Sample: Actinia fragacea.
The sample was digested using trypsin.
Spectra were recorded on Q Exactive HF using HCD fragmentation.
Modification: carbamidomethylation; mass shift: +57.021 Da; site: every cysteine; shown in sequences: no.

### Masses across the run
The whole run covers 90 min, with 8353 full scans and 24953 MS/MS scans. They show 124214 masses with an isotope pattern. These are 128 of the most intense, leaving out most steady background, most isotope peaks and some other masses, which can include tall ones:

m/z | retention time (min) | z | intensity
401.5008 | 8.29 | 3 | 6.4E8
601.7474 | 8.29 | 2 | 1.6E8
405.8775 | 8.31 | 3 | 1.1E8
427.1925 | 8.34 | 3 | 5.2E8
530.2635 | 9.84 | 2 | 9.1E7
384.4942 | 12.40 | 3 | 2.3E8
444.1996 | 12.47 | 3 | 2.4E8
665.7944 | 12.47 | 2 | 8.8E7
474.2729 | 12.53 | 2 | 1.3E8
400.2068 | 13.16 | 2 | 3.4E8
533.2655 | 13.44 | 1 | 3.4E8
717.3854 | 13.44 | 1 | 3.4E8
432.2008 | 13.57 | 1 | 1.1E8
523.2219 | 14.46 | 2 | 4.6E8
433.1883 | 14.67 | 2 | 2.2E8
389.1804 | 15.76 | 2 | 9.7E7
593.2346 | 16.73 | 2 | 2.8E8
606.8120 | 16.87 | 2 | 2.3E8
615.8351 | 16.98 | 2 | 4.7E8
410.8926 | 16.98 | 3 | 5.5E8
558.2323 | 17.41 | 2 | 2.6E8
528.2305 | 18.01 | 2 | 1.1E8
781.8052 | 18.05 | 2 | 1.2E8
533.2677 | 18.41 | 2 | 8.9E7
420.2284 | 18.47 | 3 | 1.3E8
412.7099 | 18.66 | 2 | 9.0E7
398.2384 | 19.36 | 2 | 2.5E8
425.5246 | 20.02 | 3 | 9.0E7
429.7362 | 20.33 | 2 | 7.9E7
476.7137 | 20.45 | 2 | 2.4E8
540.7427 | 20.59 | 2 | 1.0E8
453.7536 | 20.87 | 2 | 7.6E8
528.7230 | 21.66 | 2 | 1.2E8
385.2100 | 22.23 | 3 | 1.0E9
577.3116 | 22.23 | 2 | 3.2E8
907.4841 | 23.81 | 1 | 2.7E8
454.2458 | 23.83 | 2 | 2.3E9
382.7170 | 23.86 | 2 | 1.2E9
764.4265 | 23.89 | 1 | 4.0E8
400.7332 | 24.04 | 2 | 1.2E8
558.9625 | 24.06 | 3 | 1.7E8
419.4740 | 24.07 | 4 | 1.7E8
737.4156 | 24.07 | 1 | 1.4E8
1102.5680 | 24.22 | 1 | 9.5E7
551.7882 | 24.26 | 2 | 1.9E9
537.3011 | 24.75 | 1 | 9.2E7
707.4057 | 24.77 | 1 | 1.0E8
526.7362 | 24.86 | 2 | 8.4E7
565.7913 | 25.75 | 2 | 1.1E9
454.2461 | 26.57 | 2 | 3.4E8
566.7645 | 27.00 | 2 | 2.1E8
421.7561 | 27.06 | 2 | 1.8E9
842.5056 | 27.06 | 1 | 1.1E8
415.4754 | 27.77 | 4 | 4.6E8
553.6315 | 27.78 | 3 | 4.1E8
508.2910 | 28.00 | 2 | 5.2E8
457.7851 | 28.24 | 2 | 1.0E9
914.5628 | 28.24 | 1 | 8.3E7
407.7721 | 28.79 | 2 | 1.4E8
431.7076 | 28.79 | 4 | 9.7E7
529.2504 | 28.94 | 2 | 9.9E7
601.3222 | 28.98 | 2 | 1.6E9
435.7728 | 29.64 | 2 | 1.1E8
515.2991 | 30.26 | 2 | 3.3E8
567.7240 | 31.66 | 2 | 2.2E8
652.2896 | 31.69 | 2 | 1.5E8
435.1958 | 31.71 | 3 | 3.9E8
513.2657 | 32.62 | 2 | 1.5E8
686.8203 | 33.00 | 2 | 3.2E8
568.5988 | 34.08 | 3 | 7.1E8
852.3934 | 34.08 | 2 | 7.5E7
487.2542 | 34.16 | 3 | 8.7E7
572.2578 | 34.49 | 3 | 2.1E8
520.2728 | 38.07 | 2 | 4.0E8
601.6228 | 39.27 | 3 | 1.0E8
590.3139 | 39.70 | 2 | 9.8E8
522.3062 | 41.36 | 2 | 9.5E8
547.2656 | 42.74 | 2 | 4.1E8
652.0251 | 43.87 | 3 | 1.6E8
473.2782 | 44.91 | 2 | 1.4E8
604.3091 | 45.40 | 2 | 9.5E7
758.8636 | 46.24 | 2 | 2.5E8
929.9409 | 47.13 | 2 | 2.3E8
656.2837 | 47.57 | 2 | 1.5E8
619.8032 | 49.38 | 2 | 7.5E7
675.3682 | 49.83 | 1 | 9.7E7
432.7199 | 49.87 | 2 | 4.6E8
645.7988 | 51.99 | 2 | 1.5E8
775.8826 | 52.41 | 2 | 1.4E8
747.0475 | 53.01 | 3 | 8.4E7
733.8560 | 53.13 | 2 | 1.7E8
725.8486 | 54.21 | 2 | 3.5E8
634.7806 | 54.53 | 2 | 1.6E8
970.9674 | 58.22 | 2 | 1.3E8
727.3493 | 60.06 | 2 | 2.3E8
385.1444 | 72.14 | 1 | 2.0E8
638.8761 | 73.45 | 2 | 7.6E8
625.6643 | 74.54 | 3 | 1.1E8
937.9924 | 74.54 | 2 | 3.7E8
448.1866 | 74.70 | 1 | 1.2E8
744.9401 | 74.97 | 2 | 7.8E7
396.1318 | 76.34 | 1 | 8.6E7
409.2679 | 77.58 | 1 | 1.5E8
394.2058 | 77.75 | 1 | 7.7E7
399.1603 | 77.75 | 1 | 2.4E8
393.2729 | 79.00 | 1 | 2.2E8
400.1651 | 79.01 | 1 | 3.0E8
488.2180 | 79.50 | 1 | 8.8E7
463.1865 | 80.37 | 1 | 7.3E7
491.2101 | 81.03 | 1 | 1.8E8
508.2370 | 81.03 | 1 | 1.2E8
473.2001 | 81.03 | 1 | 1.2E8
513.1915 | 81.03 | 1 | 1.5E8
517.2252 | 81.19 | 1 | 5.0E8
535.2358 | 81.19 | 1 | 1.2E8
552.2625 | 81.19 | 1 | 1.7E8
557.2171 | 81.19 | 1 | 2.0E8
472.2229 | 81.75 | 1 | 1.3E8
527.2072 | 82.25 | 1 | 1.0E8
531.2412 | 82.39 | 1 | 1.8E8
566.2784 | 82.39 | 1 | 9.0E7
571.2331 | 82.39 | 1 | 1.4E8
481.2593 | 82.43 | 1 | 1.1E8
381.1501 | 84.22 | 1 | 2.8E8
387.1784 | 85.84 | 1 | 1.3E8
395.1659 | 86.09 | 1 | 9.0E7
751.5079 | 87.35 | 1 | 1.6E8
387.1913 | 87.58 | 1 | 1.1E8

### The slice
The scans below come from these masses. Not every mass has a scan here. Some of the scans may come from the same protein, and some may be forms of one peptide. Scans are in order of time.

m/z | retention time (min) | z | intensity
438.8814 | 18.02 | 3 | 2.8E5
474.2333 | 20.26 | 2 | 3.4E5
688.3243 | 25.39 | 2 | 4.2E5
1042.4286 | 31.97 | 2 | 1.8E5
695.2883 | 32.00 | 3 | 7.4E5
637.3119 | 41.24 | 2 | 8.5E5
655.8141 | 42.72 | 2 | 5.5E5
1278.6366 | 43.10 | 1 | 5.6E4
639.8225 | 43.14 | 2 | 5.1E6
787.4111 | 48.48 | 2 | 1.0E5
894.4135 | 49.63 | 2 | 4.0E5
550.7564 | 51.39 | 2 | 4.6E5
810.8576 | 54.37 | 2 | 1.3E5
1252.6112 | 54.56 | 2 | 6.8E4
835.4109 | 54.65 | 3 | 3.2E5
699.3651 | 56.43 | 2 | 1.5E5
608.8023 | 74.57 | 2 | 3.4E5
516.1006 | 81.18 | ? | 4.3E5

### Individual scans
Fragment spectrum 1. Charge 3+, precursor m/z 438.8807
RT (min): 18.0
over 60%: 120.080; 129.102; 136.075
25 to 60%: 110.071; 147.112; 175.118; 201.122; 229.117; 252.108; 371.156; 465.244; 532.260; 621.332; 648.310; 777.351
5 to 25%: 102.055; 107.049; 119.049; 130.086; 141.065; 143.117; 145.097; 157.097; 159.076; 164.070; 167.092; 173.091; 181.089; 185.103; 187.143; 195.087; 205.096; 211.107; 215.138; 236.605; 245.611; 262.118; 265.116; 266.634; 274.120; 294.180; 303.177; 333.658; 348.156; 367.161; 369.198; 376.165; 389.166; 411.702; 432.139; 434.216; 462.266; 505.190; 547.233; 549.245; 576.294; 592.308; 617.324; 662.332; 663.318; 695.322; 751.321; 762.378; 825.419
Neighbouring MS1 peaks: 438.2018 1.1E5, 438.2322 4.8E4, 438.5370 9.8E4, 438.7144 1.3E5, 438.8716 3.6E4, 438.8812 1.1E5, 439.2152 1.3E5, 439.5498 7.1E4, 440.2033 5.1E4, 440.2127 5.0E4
Peptide call: HNHTGFGVGNFK
Probability correct: 99%
Protein: 4-hydroxyphenylpyruvate dioxygenase (LOC116288807, A0A6P8H8F0, Actinia tenebrosa)
Fragment matches: 147.112 [y1], 294.180 [y2], 465.244 [y4], 621.332 [y6], 825.419 [y8], 252.108 [b2], 389.166 [b3], 195.087 [b3^2+], 245.611 [b4^2+], 547.233 [b5], 274.120 [b5^2+], 751.321 [b7], 376.165 [b7^2+], 129.102 [y1-H2O], 130.086 [y1-NH3], 371.156 [b3-H2O], 236.605 [b4-H2O^2+], 265.116 [b5-H2O^2+], 367.161 [b7-H2O^2+], 262.118 [int. GFG], 110.071 [imm(H)], 120.080 [imm(F)]

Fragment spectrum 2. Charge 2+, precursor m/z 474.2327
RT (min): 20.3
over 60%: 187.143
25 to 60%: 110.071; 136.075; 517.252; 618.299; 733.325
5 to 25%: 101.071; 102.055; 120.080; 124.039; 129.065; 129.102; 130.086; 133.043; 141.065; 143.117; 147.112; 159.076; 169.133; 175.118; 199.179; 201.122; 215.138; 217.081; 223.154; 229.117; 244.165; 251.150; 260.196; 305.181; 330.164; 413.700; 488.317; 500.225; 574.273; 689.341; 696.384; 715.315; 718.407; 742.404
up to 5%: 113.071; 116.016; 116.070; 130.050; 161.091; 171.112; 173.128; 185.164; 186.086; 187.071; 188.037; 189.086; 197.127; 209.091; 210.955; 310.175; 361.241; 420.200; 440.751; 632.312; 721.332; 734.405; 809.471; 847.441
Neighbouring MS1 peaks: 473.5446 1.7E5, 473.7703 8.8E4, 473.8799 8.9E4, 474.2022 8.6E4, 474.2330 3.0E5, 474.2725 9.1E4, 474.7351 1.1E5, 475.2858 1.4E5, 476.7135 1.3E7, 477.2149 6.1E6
Peptide call: TLDTPMNR
Probability correct: 99%
Protein: Dihydropteridine reductase (LOC116299613, A0A6P8I7Z2, Actinia tenebrosa)
Fragment matches: 175.118 [y1], 420.200 [y3], 517.252 [y4], 618.299 [y5], 733.325 [y6], 215.138 [b2], 330.164 [b3], 500.225 [y4-NH3], 715.315 [y6-H2O], 197.127 [b2-H2O], 187.143 [a2]

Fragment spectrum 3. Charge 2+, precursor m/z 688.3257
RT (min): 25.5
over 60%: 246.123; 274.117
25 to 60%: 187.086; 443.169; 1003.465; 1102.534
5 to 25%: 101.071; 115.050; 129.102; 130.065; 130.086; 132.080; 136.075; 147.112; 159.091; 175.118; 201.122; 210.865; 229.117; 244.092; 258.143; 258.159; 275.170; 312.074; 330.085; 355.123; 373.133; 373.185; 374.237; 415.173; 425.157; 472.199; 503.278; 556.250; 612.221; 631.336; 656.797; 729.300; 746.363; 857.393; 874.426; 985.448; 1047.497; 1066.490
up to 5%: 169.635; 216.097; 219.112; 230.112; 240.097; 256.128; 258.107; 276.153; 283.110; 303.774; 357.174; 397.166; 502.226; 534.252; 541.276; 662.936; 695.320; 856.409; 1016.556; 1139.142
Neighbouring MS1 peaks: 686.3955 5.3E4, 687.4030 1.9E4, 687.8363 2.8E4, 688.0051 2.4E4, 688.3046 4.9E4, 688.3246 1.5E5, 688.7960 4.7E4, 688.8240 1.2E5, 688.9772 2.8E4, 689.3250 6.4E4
Peptide call: SWVEQDQEVQK
Probability correct: 99%
Protein: Dihydropteridine reductase (LOC116299613, A0A6P8I7Z2, Actinia tenebrosa)
Fragment matches: 147.112 [y1], 275.170 [y2], 374.237 [y3], 503.278 [y4], 631.336 [y5], 746.363 [y6], 874.426 [y7], 1003.465 [y8], 1102.534 [y9], 274.117 [b2], 373.185 [b3], 502.226 [b4], 129.102 [y1-H2O], 130.086 [y1-NH3], 258.143 [y2-NH3], 856.409 [y7-H2O], 857.393 [y7-NH3], 985.448 [y8-H2O], 246.123 [a2], 201.122 [int. VE-CO], 216.097 [int. QD-CO], 229.117 [int. VE], 230.112 [int. EQ-CO], 240.097 [int. EQ-H2O], 244.092 [int. QD], 258.107 [int. EQ], 355.123 [int. EQD-H2O], 357.174 [int. VEQ], 373.133 [int. EQD], 472.199 [int. VEQD], 101.071 [imm(Q)], 159.091 [imm(W)]

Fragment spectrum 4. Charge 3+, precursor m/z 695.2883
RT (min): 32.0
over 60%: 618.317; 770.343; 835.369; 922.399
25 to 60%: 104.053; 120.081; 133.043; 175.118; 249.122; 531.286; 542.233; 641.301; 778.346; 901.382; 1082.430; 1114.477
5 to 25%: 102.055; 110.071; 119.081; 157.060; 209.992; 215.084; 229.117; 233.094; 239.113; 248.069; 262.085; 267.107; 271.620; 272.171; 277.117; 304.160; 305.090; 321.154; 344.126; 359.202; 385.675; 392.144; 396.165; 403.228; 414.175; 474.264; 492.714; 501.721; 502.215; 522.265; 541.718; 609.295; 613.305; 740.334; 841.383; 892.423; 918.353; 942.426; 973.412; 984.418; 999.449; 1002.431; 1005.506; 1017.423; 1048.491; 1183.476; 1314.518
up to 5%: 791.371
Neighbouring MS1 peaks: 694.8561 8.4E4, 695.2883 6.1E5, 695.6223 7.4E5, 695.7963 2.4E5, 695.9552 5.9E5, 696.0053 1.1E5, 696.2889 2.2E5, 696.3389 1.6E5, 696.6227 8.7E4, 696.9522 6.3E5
Peptide call: HEFQVEMTCSGCSGAVER
Probability correct: 99%
Protein: Copper transport protein ATOX1 (LOC116308773, A0A6P8J5W7, Actinia tenebrosa)
Fragment matches: 175.118 [y1], 304.160 [y2], 403.228 [y3], 474.264 [y4], 531.286 [y5], 618.317 [y6], 778.346 [y7], 835.369 [y8], 922.399 [y9], 1082.430 [y10], 541.718 [y10^2+], 1183.476 [y11], 1314.518 [y12], 267.107 [b2], 414.175 [b3], 542.233 [b4], 271.620 [b4^2+], 641.301 [b5], 321.154 [b5^2+], 770.343 [b6], 385.675 [b6^2+], 901.382 [b7], 1002.431 [b8], 501.721 [b8^2+], 396.165 [b3-H2O], 984.418 [b8-H2O], 492.714 [b8-H2O^2+], 239.113 [a2], 613.305 [a5], 215.084 [int. MT-H2O], 229.117 [int. VE], 233.094 [int. MT], 248.069 [int. CS], 249.122 [int. EF-CO], 262.085 [int. TC], 277.117 [int. EF], 305.090 [int. CSG], 102.055 [imm(E)], 104.053 [imm(M)], 110.071 [imm(H)], 120.081 [imm(F)], 133.043 [imm(C(cam))]

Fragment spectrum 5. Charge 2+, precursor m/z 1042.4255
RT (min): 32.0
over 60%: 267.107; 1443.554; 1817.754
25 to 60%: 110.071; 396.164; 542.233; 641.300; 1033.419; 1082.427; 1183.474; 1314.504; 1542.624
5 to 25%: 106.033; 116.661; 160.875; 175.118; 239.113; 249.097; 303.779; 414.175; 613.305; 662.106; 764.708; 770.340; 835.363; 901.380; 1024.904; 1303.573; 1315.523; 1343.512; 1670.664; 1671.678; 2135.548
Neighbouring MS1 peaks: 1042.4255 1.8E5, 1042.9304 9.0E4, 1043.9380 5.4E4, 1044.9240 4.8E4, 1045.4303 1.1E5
The same neutral mass as scan 4, at another charge and at about the same time. The peaks in common include scan 4's b5, b6, b7, y1, y8, y10, y11 and y12.
Peptide call: HEFQVEMTCSGCSGAVER
Probability correct: 90%
Protein: Copper transport protein ATOX1 (LOC116308773, A0A6P8J5W7, Actinia tenebrosa)
Fragment matches: 175.118 [y1], 835.363 [y8], 1082.427 [y10], 1183.474 [y11], 1314.504 [y12], 1443.554 [y13], 1542.624 [y14], 1817.754 [y16], 267.107 [b2], 414.175 [b3], 542.233 [b4], 641.300 [b5], 770.340 [b6], 901.380 [b7], 249.097 [b2-H2O], 396.164 [b3-H2O], 239.113 [a2], 613.305 [a5], 1033.419 [precursor-H2O^2+], 110.071 [imm(H)]

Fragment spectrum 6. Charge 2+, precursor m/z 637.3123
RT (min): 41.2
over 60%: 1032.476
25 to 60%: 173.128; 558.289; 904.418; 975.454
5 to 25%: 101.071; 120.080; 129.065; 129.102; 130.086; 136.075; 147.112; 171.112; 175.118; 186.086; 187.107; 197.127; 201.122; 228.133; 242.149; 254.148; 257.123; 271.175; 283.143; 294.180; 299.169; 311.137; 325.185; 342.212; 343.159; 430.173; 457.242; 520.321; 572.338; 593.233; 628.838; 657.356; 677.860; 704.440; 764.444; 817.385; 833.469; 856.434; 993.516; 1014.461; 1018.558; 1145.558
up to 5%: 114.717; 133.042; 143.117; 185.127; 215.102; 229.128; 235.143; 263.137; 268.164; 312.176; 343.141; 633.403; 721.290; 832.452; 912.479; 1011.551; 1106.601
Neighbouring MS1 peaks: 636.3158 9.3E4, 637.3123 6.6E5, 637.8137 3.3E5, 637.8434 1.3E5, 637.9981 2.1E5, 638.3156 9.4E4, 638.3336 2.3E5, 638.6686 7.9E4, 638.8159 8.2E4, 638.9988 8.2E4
Peptide call: GALGASCVTYFK
Probability correct: 99%
Protein: Dihydropteridine reductase (LOC116299613, A0A6P8I7Z2, Actinia tenebrosa)
Fragment matches: 147.112 [y1], 294.180 [y2], 558.289 [y4], 657.356 [y5], 904.418 [y7], 975.454 [y8], 1032.476 [y9], 1145.558 [y10], 129.065 [b2], 242.149 [b3], 299.169 [b4], 457.242 [b6], 817.385 [b9], 129.102 [y1-H2O], 130.086 [y1-NH3], 1014.461 [y9-H2O], 101.071 [a2], 271.175 [a4], 143.117 [int. LG-CO], 171.112 [int. LG], 173.128 [int. VT-CO], 185.127 [int. AL], 201.122 [int. VT], 283.143 [int. YF-CO], 311.137 [int. YF], 120.080 [imm(F)], 133.042 [imm(C(cam))], 136.075 [imm(Y)]

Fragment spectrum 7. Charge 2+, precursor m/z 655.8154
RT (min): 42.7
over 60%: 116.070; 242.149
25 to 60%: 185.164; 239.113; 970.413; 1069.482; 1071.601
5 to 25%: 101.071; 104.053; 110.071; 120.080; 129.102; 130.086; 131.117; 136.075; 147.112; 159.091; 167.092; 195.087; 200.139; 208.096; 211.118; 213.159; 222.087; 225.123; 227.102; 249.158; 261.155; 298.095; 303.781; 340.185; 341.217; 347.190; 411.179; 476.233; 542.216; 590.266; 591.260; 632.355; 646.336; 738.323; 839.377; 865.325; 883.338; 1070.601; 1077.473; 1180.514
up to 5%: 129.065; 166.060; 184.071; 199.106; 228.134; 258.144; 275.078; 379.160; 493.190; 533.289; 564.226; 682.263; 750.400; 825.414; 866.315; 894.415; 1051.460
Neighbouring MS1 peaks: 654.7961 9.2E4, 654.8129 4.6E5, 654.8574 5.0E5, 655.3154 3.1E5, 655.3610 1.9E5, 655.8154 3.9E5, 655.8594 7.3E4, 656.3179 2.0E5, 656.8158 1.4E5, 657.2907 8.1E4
Peptide call: IQVMTFDEAEK
Probability correct: 99%
Protein: Catalase (LOC116300772, A0A6P8IFP3, Actinia tenebrosa)
Fragment matches: 147.112 [y1], 347.190 [y3], 476.233 [y4], 591.260 [y5], 738.323 [y6], 839.377 [y7], 970.413 [y8], 1069.482 [y9], 242.149 [b2], 341.217 [b3], 129.102 [y1-H2O], 130.086 [y1-NH3], 258.144 [y2-H2O], 1180.514 [y10-NH3], 590.266 [y10-H2O^2+], 225.123 [b2-NH3], 493.190 [int. TFDE], 101.071 [imm(Q)], 104.053 [imm(M)], 120.080 [imm(F)]

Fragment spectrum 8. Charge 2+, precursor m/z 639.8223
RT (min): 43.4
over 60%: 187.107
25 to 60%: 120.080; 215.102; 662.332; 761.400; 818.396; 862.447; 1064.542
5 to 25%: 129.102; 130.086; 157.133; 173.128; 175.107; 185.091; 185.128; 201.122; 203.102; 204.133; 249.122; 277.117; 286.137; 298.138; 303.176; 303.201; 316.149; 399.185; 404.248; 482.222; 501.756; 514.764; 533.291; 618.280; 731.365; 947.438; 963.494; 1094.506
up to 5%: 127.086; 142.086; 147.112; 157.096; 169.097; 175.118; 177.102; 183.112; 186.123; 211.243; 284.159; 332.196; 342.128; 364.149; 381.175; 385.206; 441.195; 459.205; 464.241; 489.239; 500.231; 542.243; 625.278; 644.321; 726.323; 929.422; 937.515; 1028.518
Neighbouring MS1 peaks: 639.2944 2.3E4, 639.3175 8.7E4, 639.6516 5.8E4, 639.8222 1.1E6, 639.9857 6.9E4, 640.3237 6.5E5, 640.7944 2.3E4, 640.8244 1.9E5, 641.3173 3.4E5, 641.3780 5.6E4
Peptide call: ALFESIEADQR
Probability correct: 90%
Protein: 4-hydroxyphenylpyruvate dioxygenase (LOC116288807, A0A6P8H8F0, Actinia tenebrosa)
Fragment matches: 175.118 [y1], 303.176 [y2], 489.239 [y4], 618.280 [y5], 731.365 [y6], 818.396 [y7], 947.438 [y8], 1094.506 [y9], 185.128 [b2], 332.196 [b3], 929.422 [y8-H2O], 157.133 [a2], 364.149 [int. FES], 459.205 [int. ESIE], 120.080 [imm(F)]

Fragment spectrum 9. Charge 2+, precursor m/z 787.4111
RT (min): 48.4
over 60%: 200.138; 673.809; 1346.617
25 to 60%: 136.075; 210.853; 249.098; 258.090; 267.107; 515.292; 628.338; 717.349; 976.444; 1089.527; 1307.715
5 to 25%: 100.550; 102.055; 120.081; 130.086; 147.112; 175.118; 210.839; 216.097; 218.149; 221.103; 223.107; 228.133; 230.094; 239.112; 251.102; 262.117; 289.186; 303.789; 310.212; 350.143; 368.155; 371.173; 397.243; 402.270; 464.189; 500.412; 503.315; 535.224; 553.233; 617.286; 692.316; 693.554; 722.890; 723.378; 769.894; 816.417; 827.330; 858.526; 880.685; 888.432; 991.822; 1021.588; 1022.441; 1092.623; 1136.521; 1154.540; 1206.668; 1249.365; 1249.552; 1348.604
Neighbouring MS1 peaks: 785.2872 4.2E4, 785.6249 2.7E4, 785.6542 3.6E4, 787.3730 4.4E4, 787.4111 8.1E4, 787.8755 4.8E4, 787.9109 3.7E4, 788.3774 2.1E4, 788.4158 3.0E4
Peptide call: none found

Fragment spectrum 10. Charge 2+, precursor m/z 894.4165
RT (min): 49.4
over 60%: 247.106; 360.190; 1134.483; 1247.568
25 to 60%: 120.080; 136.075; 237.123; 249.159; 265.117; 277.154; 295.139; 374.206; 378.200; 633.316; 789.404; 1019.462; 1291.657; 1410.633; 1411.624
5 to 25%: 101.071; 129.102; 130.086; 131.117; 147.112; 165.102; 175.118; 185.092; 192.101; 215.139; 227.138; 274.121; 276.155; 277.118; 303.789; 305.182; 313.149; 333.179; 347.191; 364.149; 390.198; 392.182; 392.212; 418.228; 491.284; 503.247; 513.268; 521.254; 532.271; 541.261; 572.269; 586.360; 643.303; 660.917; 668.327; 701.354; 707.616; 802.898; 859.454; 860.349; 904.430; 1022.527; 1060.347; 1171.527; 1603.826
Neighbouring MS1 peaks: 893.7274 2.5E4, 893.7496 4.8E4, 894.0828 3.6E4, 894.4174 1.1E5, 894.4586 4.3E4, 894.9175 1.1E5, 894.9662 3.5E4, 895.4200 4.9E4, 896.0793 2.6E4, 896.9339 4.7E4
Peptide call: YTLYLDDDGVTNAAEK
Probability correct: 99%
Protein: Uncharacterized protein LOC116290231 (LOC116290231, A0A6P8HK77, Actinia tenebrosa)
Fragment matches: 147.112 [y1], 276.155 [y2], 347.191 [y3], 418.228 [y4], 532.271 [y5], 633.316 [y6], 789.404 [y8], 904.430 [y9], 1019.462 [y10], 1134.483 [y11], 1247.568 [y12], 1410.633 [y13], 265.117 [b2], 378.200 [b3], 541.261 [b4], 129.102 [y1-H2O], 130.086 [y1-NH3], 247.106 [b2-H2O], 360.190 [b3-H2O], 237.123 [a2], 513.268 [a4], 215.139 [int. TL], 249.159 [int. LY-CO], 277.154 [int. LY], 392.182 [int. YLD], 491.284 [int. TLYL], 136.075 [imm(Y)]

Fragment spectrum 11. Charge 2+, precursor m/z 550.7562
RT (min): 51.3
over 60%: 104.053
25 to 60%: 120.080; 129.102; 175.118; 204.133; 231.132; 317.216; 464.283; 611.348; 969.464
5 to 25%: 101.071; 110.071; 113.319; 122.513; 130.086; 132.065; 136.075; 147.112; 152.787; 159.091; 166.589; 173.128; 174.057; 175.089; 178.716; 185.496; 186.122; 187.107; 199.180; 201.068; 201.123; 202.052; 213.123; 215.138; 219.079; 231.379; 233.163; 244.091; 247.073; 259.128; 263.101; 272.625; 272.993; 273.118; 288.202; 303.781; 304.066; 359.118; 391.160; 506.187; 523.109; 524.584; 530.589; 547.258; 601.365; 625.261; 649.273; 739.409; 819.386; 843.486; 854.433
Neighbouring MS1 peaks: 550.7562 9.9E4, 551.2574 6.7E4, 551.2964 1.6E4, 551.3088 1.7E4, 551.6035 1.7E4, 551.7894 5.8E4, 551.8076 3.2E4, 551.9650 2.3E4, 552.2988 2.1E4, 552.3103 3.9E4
Peptide call: MDDQFFLGK
Probability correct: 99%
Protein: Uncharacterized protein LOC116290231 (LOC116290231, A0A6P8HK77, Actinia tenebrosa)
Fragment matches: 147.112 [y1], 204.133 [y2], 317.216 [y3], 464.283 [y4], 611.348 [y5], 739.409 [y6], 854.433 [y7], 969.464 [y8], 247.073 [b2], 129.102 [y1-H2O], 130.086 [y1-NH3], 186.122 [y2-H2O], 187.107 [y2-NH3], 219.079 [a2], 244.091 [int. DQ], 359.118 [int. DDQ], 391.160 [int. DQF], 506.187 [int. DDQF], 101.071 [imm(Q)], 104.053 [imm(M)], 120.080 [imm(F)]

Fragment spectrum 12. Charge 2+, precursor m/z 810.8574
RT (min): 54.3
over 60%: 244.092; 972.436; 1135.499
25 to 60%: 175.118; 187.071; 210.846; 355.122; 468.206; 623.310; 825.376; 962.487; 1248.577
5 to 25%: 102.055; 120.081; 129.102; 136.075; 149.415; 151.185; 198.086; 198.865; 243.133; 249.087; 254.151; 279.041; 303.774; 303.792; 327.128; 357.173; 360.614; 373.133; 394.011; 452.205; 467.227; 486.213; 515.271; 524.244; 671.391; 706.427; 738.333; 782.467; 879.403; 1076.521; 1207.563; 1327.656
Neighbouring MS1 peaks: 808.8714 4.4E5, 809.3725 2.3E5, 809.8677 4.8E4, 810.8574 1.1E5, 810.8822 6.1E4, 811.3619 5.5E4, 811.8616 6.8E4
Peptide call: EGGELYFSDVYADR
Probability correct: 99%
Protein: Arsenite methyltransferase (LOC116304912, A0A6P8IX11, Actinia tenebrosa)
Fragment matches: 175.118 [y1], 524.244 [y4], 623.310 [y5], 738.333 [y6], 825.376 [y7], 972.436 [y8], 1135.499 [y9], 1248.577 [y10], 187.071 [b2], 244.092 [b3], 373.133 [b4], 486.213 [b5], 355.122 [b4-H2O], 468.206 [b5-H2O], 102.055 [a1], 243.133 [int. EL], 357.173 [int. GGEL], 120.081 [imm(F)], 136.075 [imm(Y)]

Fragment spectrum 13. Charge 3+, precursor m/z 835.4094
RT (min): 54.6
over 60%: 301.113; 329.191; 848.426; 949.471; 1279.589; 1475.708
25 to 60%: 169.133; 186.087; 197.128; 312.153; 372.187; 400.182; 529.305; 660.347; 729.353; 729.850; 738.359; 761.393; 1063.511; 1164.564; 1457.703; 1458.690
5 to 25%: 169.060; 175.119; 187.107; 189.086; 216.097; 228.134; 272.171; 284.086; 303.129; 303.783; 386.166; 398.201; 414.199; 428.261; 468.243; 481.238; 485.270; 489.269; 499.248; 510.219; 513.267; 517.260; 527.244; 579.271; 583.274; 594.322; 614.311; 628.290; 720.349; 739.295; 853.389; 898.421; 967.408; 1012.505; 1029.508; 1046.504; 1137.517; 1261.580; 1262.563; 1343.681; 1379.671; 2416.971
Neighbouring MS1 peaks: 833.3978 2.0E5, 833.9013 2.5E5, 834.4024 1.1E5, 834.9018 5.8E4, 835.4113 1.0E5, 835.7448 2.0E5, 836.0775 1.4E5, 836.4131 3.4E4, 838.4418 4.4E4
Peptide call: GQDVLTTSGGIPVDTNTSTMTVGPR
Probability correct: 99%
Protein: Catalase (LOC116300772, A0A6P8IFP3, Actinia tenebrosa)
Fragment matches: 175.119 [y1], 272.171 [y2], 329.191 [y3], 428.261 [y4], 529.305 [y5], 660.347 [y6], 761.393 [y7], 848.426 [y8], 949.471 [y9], 1063.511 [y10], 1164.564 [y11], 1279.589 [y12], 1475.708 [y14], 738.359 [y14^2+], 186.087 [b2], 301.113 [b3], 400.182 [b4], 513.267 [b5], 614.311 [b6], 1029.508 [b11], 1261.580 [y12-H2O], 1262.563 [y12-NH3], 1457.703 [y14-H2O], 1458.690 [y14-NH3], 729.353 [y14-H2O^2+], 729.850 [y14-NH3^2+], 169.060 [b2-NH3], 284.086 [b3-NH3], 898.421 [b10-H2O], 372.187 [a4], 485.270 [a5], 169.133 [int. PV-CO], 189.086 [int. TS], 197.128 [int. PV], 216.097 [int. TN], 228.134 [int. GGI], 303.129 [int. NTS], 312.153 [int. PVD], 527.244 [int. PVDTN], 628.290 [int. PVDTNT]

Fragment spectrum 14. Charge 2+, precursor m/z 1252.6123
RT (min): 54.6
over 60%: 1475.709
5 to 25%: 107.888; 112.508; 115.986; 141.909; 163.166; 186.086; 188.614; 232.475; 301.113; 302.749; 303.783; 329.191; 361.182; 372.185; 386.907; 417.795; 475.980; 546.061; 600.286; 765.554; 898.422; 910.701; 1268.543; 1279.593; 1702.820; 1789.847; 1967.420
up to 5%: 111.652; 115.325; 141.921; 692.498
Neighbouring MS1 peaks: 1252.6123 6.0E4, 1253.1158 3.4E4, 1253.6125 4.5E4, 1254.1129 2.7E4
The same neutral mass as scan 13, at another charge and at about the same time. Recurring here: that scan's b2, b3, y3, y12 and y14.
Peptide call: GQDVLTTSGGIPVDTNTSTMTVGPR
Probability correct: 90%
Protein: Catalase (LOC116300772, A0A6P8IFP3, Actinia tenebrosa)
Fragment matches: 329.191 [y3], 1279.593 [y12], 1475.709 [y14], 1702.820 [y17], 1789.847 [y18], 186.086 [b2], 301.113 [b3], 898.422 [b10-H2O]

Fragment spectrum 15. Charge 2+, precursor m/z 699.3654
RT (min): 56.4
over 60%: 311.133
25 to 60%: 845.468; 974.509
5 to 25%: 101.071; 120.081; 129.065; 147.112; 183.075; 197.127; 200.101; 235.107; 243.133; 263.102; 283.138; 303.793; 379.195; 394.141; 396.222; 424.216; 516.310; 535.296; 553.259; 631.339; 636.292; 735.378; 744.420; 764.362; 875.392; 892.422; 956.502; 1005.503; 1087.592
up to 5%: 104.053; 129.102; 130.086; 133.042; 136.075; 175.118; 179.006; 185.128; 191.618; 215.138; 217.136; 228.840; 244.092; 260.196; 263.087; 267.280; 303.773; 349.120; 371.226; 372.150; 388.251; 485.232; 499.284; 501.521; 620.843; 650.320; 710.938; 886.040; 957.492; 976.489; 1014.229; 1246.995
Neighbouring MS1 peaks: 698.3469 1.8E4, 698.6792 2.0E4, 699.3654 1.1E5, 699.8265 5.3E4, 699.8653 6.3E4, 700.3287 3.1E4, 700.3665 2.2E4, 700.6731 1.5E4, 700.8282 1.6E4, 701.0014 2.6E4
Peptide call: [Gln->pyro-Glu]-QAQIETLDQQLK
Probability correct: 99%
Protein: Sorting nexin-2 (LOC116297462, A0A6P8IA27, Actinia tenebrosa)
Fragment matches: 147.112 [y1], 260.196 [y2], 388.251 [y3], 516.310 [y4], 631.339 [y5], 744.420 [y6], 845.468 [y7], 974.509 [y8], 1087.592 [y9], 183.075 [b2], 311.133 [b3], 424.216 [b4], 553.259 [b5], 129.102 [y1-H2O], 130.086 [y1-NH3], 371.226 [y3-NH3], 499.284 [y4-NH3], 956.502 [y8-H2O], 957.492 [y8-NH3], 535.296 [y9-H2O^2+], 636.292 [b6-H2O], 283.138 [a3], 396.222 [a4], 197.127 [int. TL-H2O], 200.101 [int. AQ], 215.138 [int. TL], 243.133 [int. IE], 244.092 [int. DQ], 372.150 [int. DQQ], 485.232 [int. LDQQ], 101.071 [imm(Q)]
Likely interfering peptide: DFMIQGGDFVNR/2 at m/z 699.83, with 175.118 [y1], 263.102 [b2], 394.141 [b3], 650.320 [y5], 764.362 [y7], 892.422 [y8], 1005.503 [y9]

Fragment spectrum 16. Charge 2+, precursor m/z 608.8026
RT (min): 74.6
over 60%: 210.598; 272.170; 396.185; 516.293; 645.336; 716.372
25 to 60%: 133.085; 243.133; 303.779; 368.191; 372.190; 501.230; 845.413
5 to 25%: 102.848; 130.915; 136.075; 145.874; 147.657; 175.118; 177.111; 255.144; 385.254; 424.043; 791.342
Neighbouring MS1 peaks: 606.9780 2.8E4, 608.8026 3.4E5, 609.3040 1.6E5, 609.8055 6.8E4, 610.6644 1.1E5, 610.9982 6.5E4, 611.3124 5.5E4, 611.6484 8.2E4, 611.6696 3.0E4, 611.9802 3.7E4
Peptide call: [Gln->pyro-Glu]-QFLEAEMLPR
Probability correct: 99%
Protein: Sorting nexin-2 (LOC116297462, A0A6P8IA27, Actinia tenebrosa)
Fragment matches: 175.118 [y1], 272.170 [y2], 385.254 [y3], 516.293 [y4], 645.336 [y5], 716.372 [y6], 845.413 [y7], 372.190 [b3], 501.230 [b4], 255.144 [y2-NH3], 243.133 [int. LE]

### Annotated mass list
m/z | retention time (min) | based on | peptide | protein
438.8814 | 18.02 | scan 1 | HNHTGFGVGNFK | 4-hydroxyphenylpyruvate dioxygenase (A0A6P8H8F0)
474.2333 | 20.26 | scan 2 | TLDTPMNR | Dihydropteridine reductase (A0A6P8I7Z2)
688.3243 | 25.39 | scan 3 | SWVEQDQEVQK | Dihydropteridine reductase (A0A6P8I7Z2)
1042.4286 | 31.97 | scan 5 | HEFQVEMTCSGCSGAVER | Copper transport protein ATOX1 (A0A6P8J5W7)
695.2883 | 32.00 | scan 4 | HEFQVEMTCSGCSGAVER | Copper transport protein ATOX1 (A0A6P8J5W7)
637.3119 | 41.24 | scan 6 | GALGASCVTYFK | Dihydropteridine reductase (A0A6P8I7Z2)
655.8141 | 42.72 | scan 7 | IQVMTFDEAEK | Catalase (A0A6P8IFP3)
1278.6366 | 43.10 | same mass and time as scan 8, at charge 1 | ALFESIEADQR | 4-hydroxyphenylpyruvate dioxygenase (A0A6P8H8F0)
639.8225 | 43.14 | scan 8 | ALFESIEADQR | 4-hydroxyphenylpyruvate dioxygenase (A0A6P8H8F0)
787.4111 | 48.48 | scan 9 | unknown | -
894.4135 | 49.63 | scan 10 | YTLYLDDDGVTNAAEK | Uncharacterized protein LOC116290231 (A0A6P8HK77)
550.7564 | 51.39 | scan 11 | MDDQFFLGK | Uncharacterized protein LOC116290231 (A0A6P8HK77)
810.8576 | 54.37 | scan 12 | EGGELYFSDVYADR | Arsenite methyltransferase (A0A6P8IX11)
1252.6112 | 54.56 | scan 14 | GQDVLTTSGGIPVDTNTSTMTVGPR | Catalase (A0A6P8IFP3)
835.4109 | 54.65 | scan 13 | GQDVLTTSGGIPVDTNTSTMTVGPR | Catalase (A0A6P8IFP3)
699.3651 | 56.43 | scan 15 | [Gln->pyro-Glu]-QAQIETLDQQLK | Sorting nexin-2 (A0A6P8IA27)
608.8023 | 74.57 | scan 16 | [Gln->pyro-Glu]-QFLEAEMLPR | Sorting nexin-2 (A0A6P8IA27)
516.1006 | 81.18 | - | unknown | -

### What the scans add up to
- Scans 1 and 8: 2 peptides of 4-hydroxyphenylpyruvate dioxygenase (LOC116288807, A0A6P8H8F0, Actinia tenebrosa). These scans cover residues 1029-1051 of its 1055 residues.
- Scans 2, 3 and 6: 3 peptides of Dihydropteridine reductase (LOC116299613, A0A6P8I7Z2, Actinia tenebrosa). These scans cover residues 17-28, 56-66 and 181-188 of its 244 residues.
- Scans 7, 13 and 14: 2 peptides of Catalase (LOC116300772, A0A6P8IFP3, Actinia tenebrosa). These scans cover residues 20-44 and 278-288 of its 509 residues.
- Scans 10 and 11: 2 peptides of Uncharacterized protein LOC116290231 (LOC116290231, A0A6P8HK77, Actinia tenebrosa). These scans cover residues 722-730 and 832-847 of its 960 residues.
- Scans 15 and 16: 2 peptides of Sorting nexin-2 (LOC116297462, A0A6P8IA27, Actinia tenebrosa). These scans cover residues 234-243 and 284-295 of its 493 residues.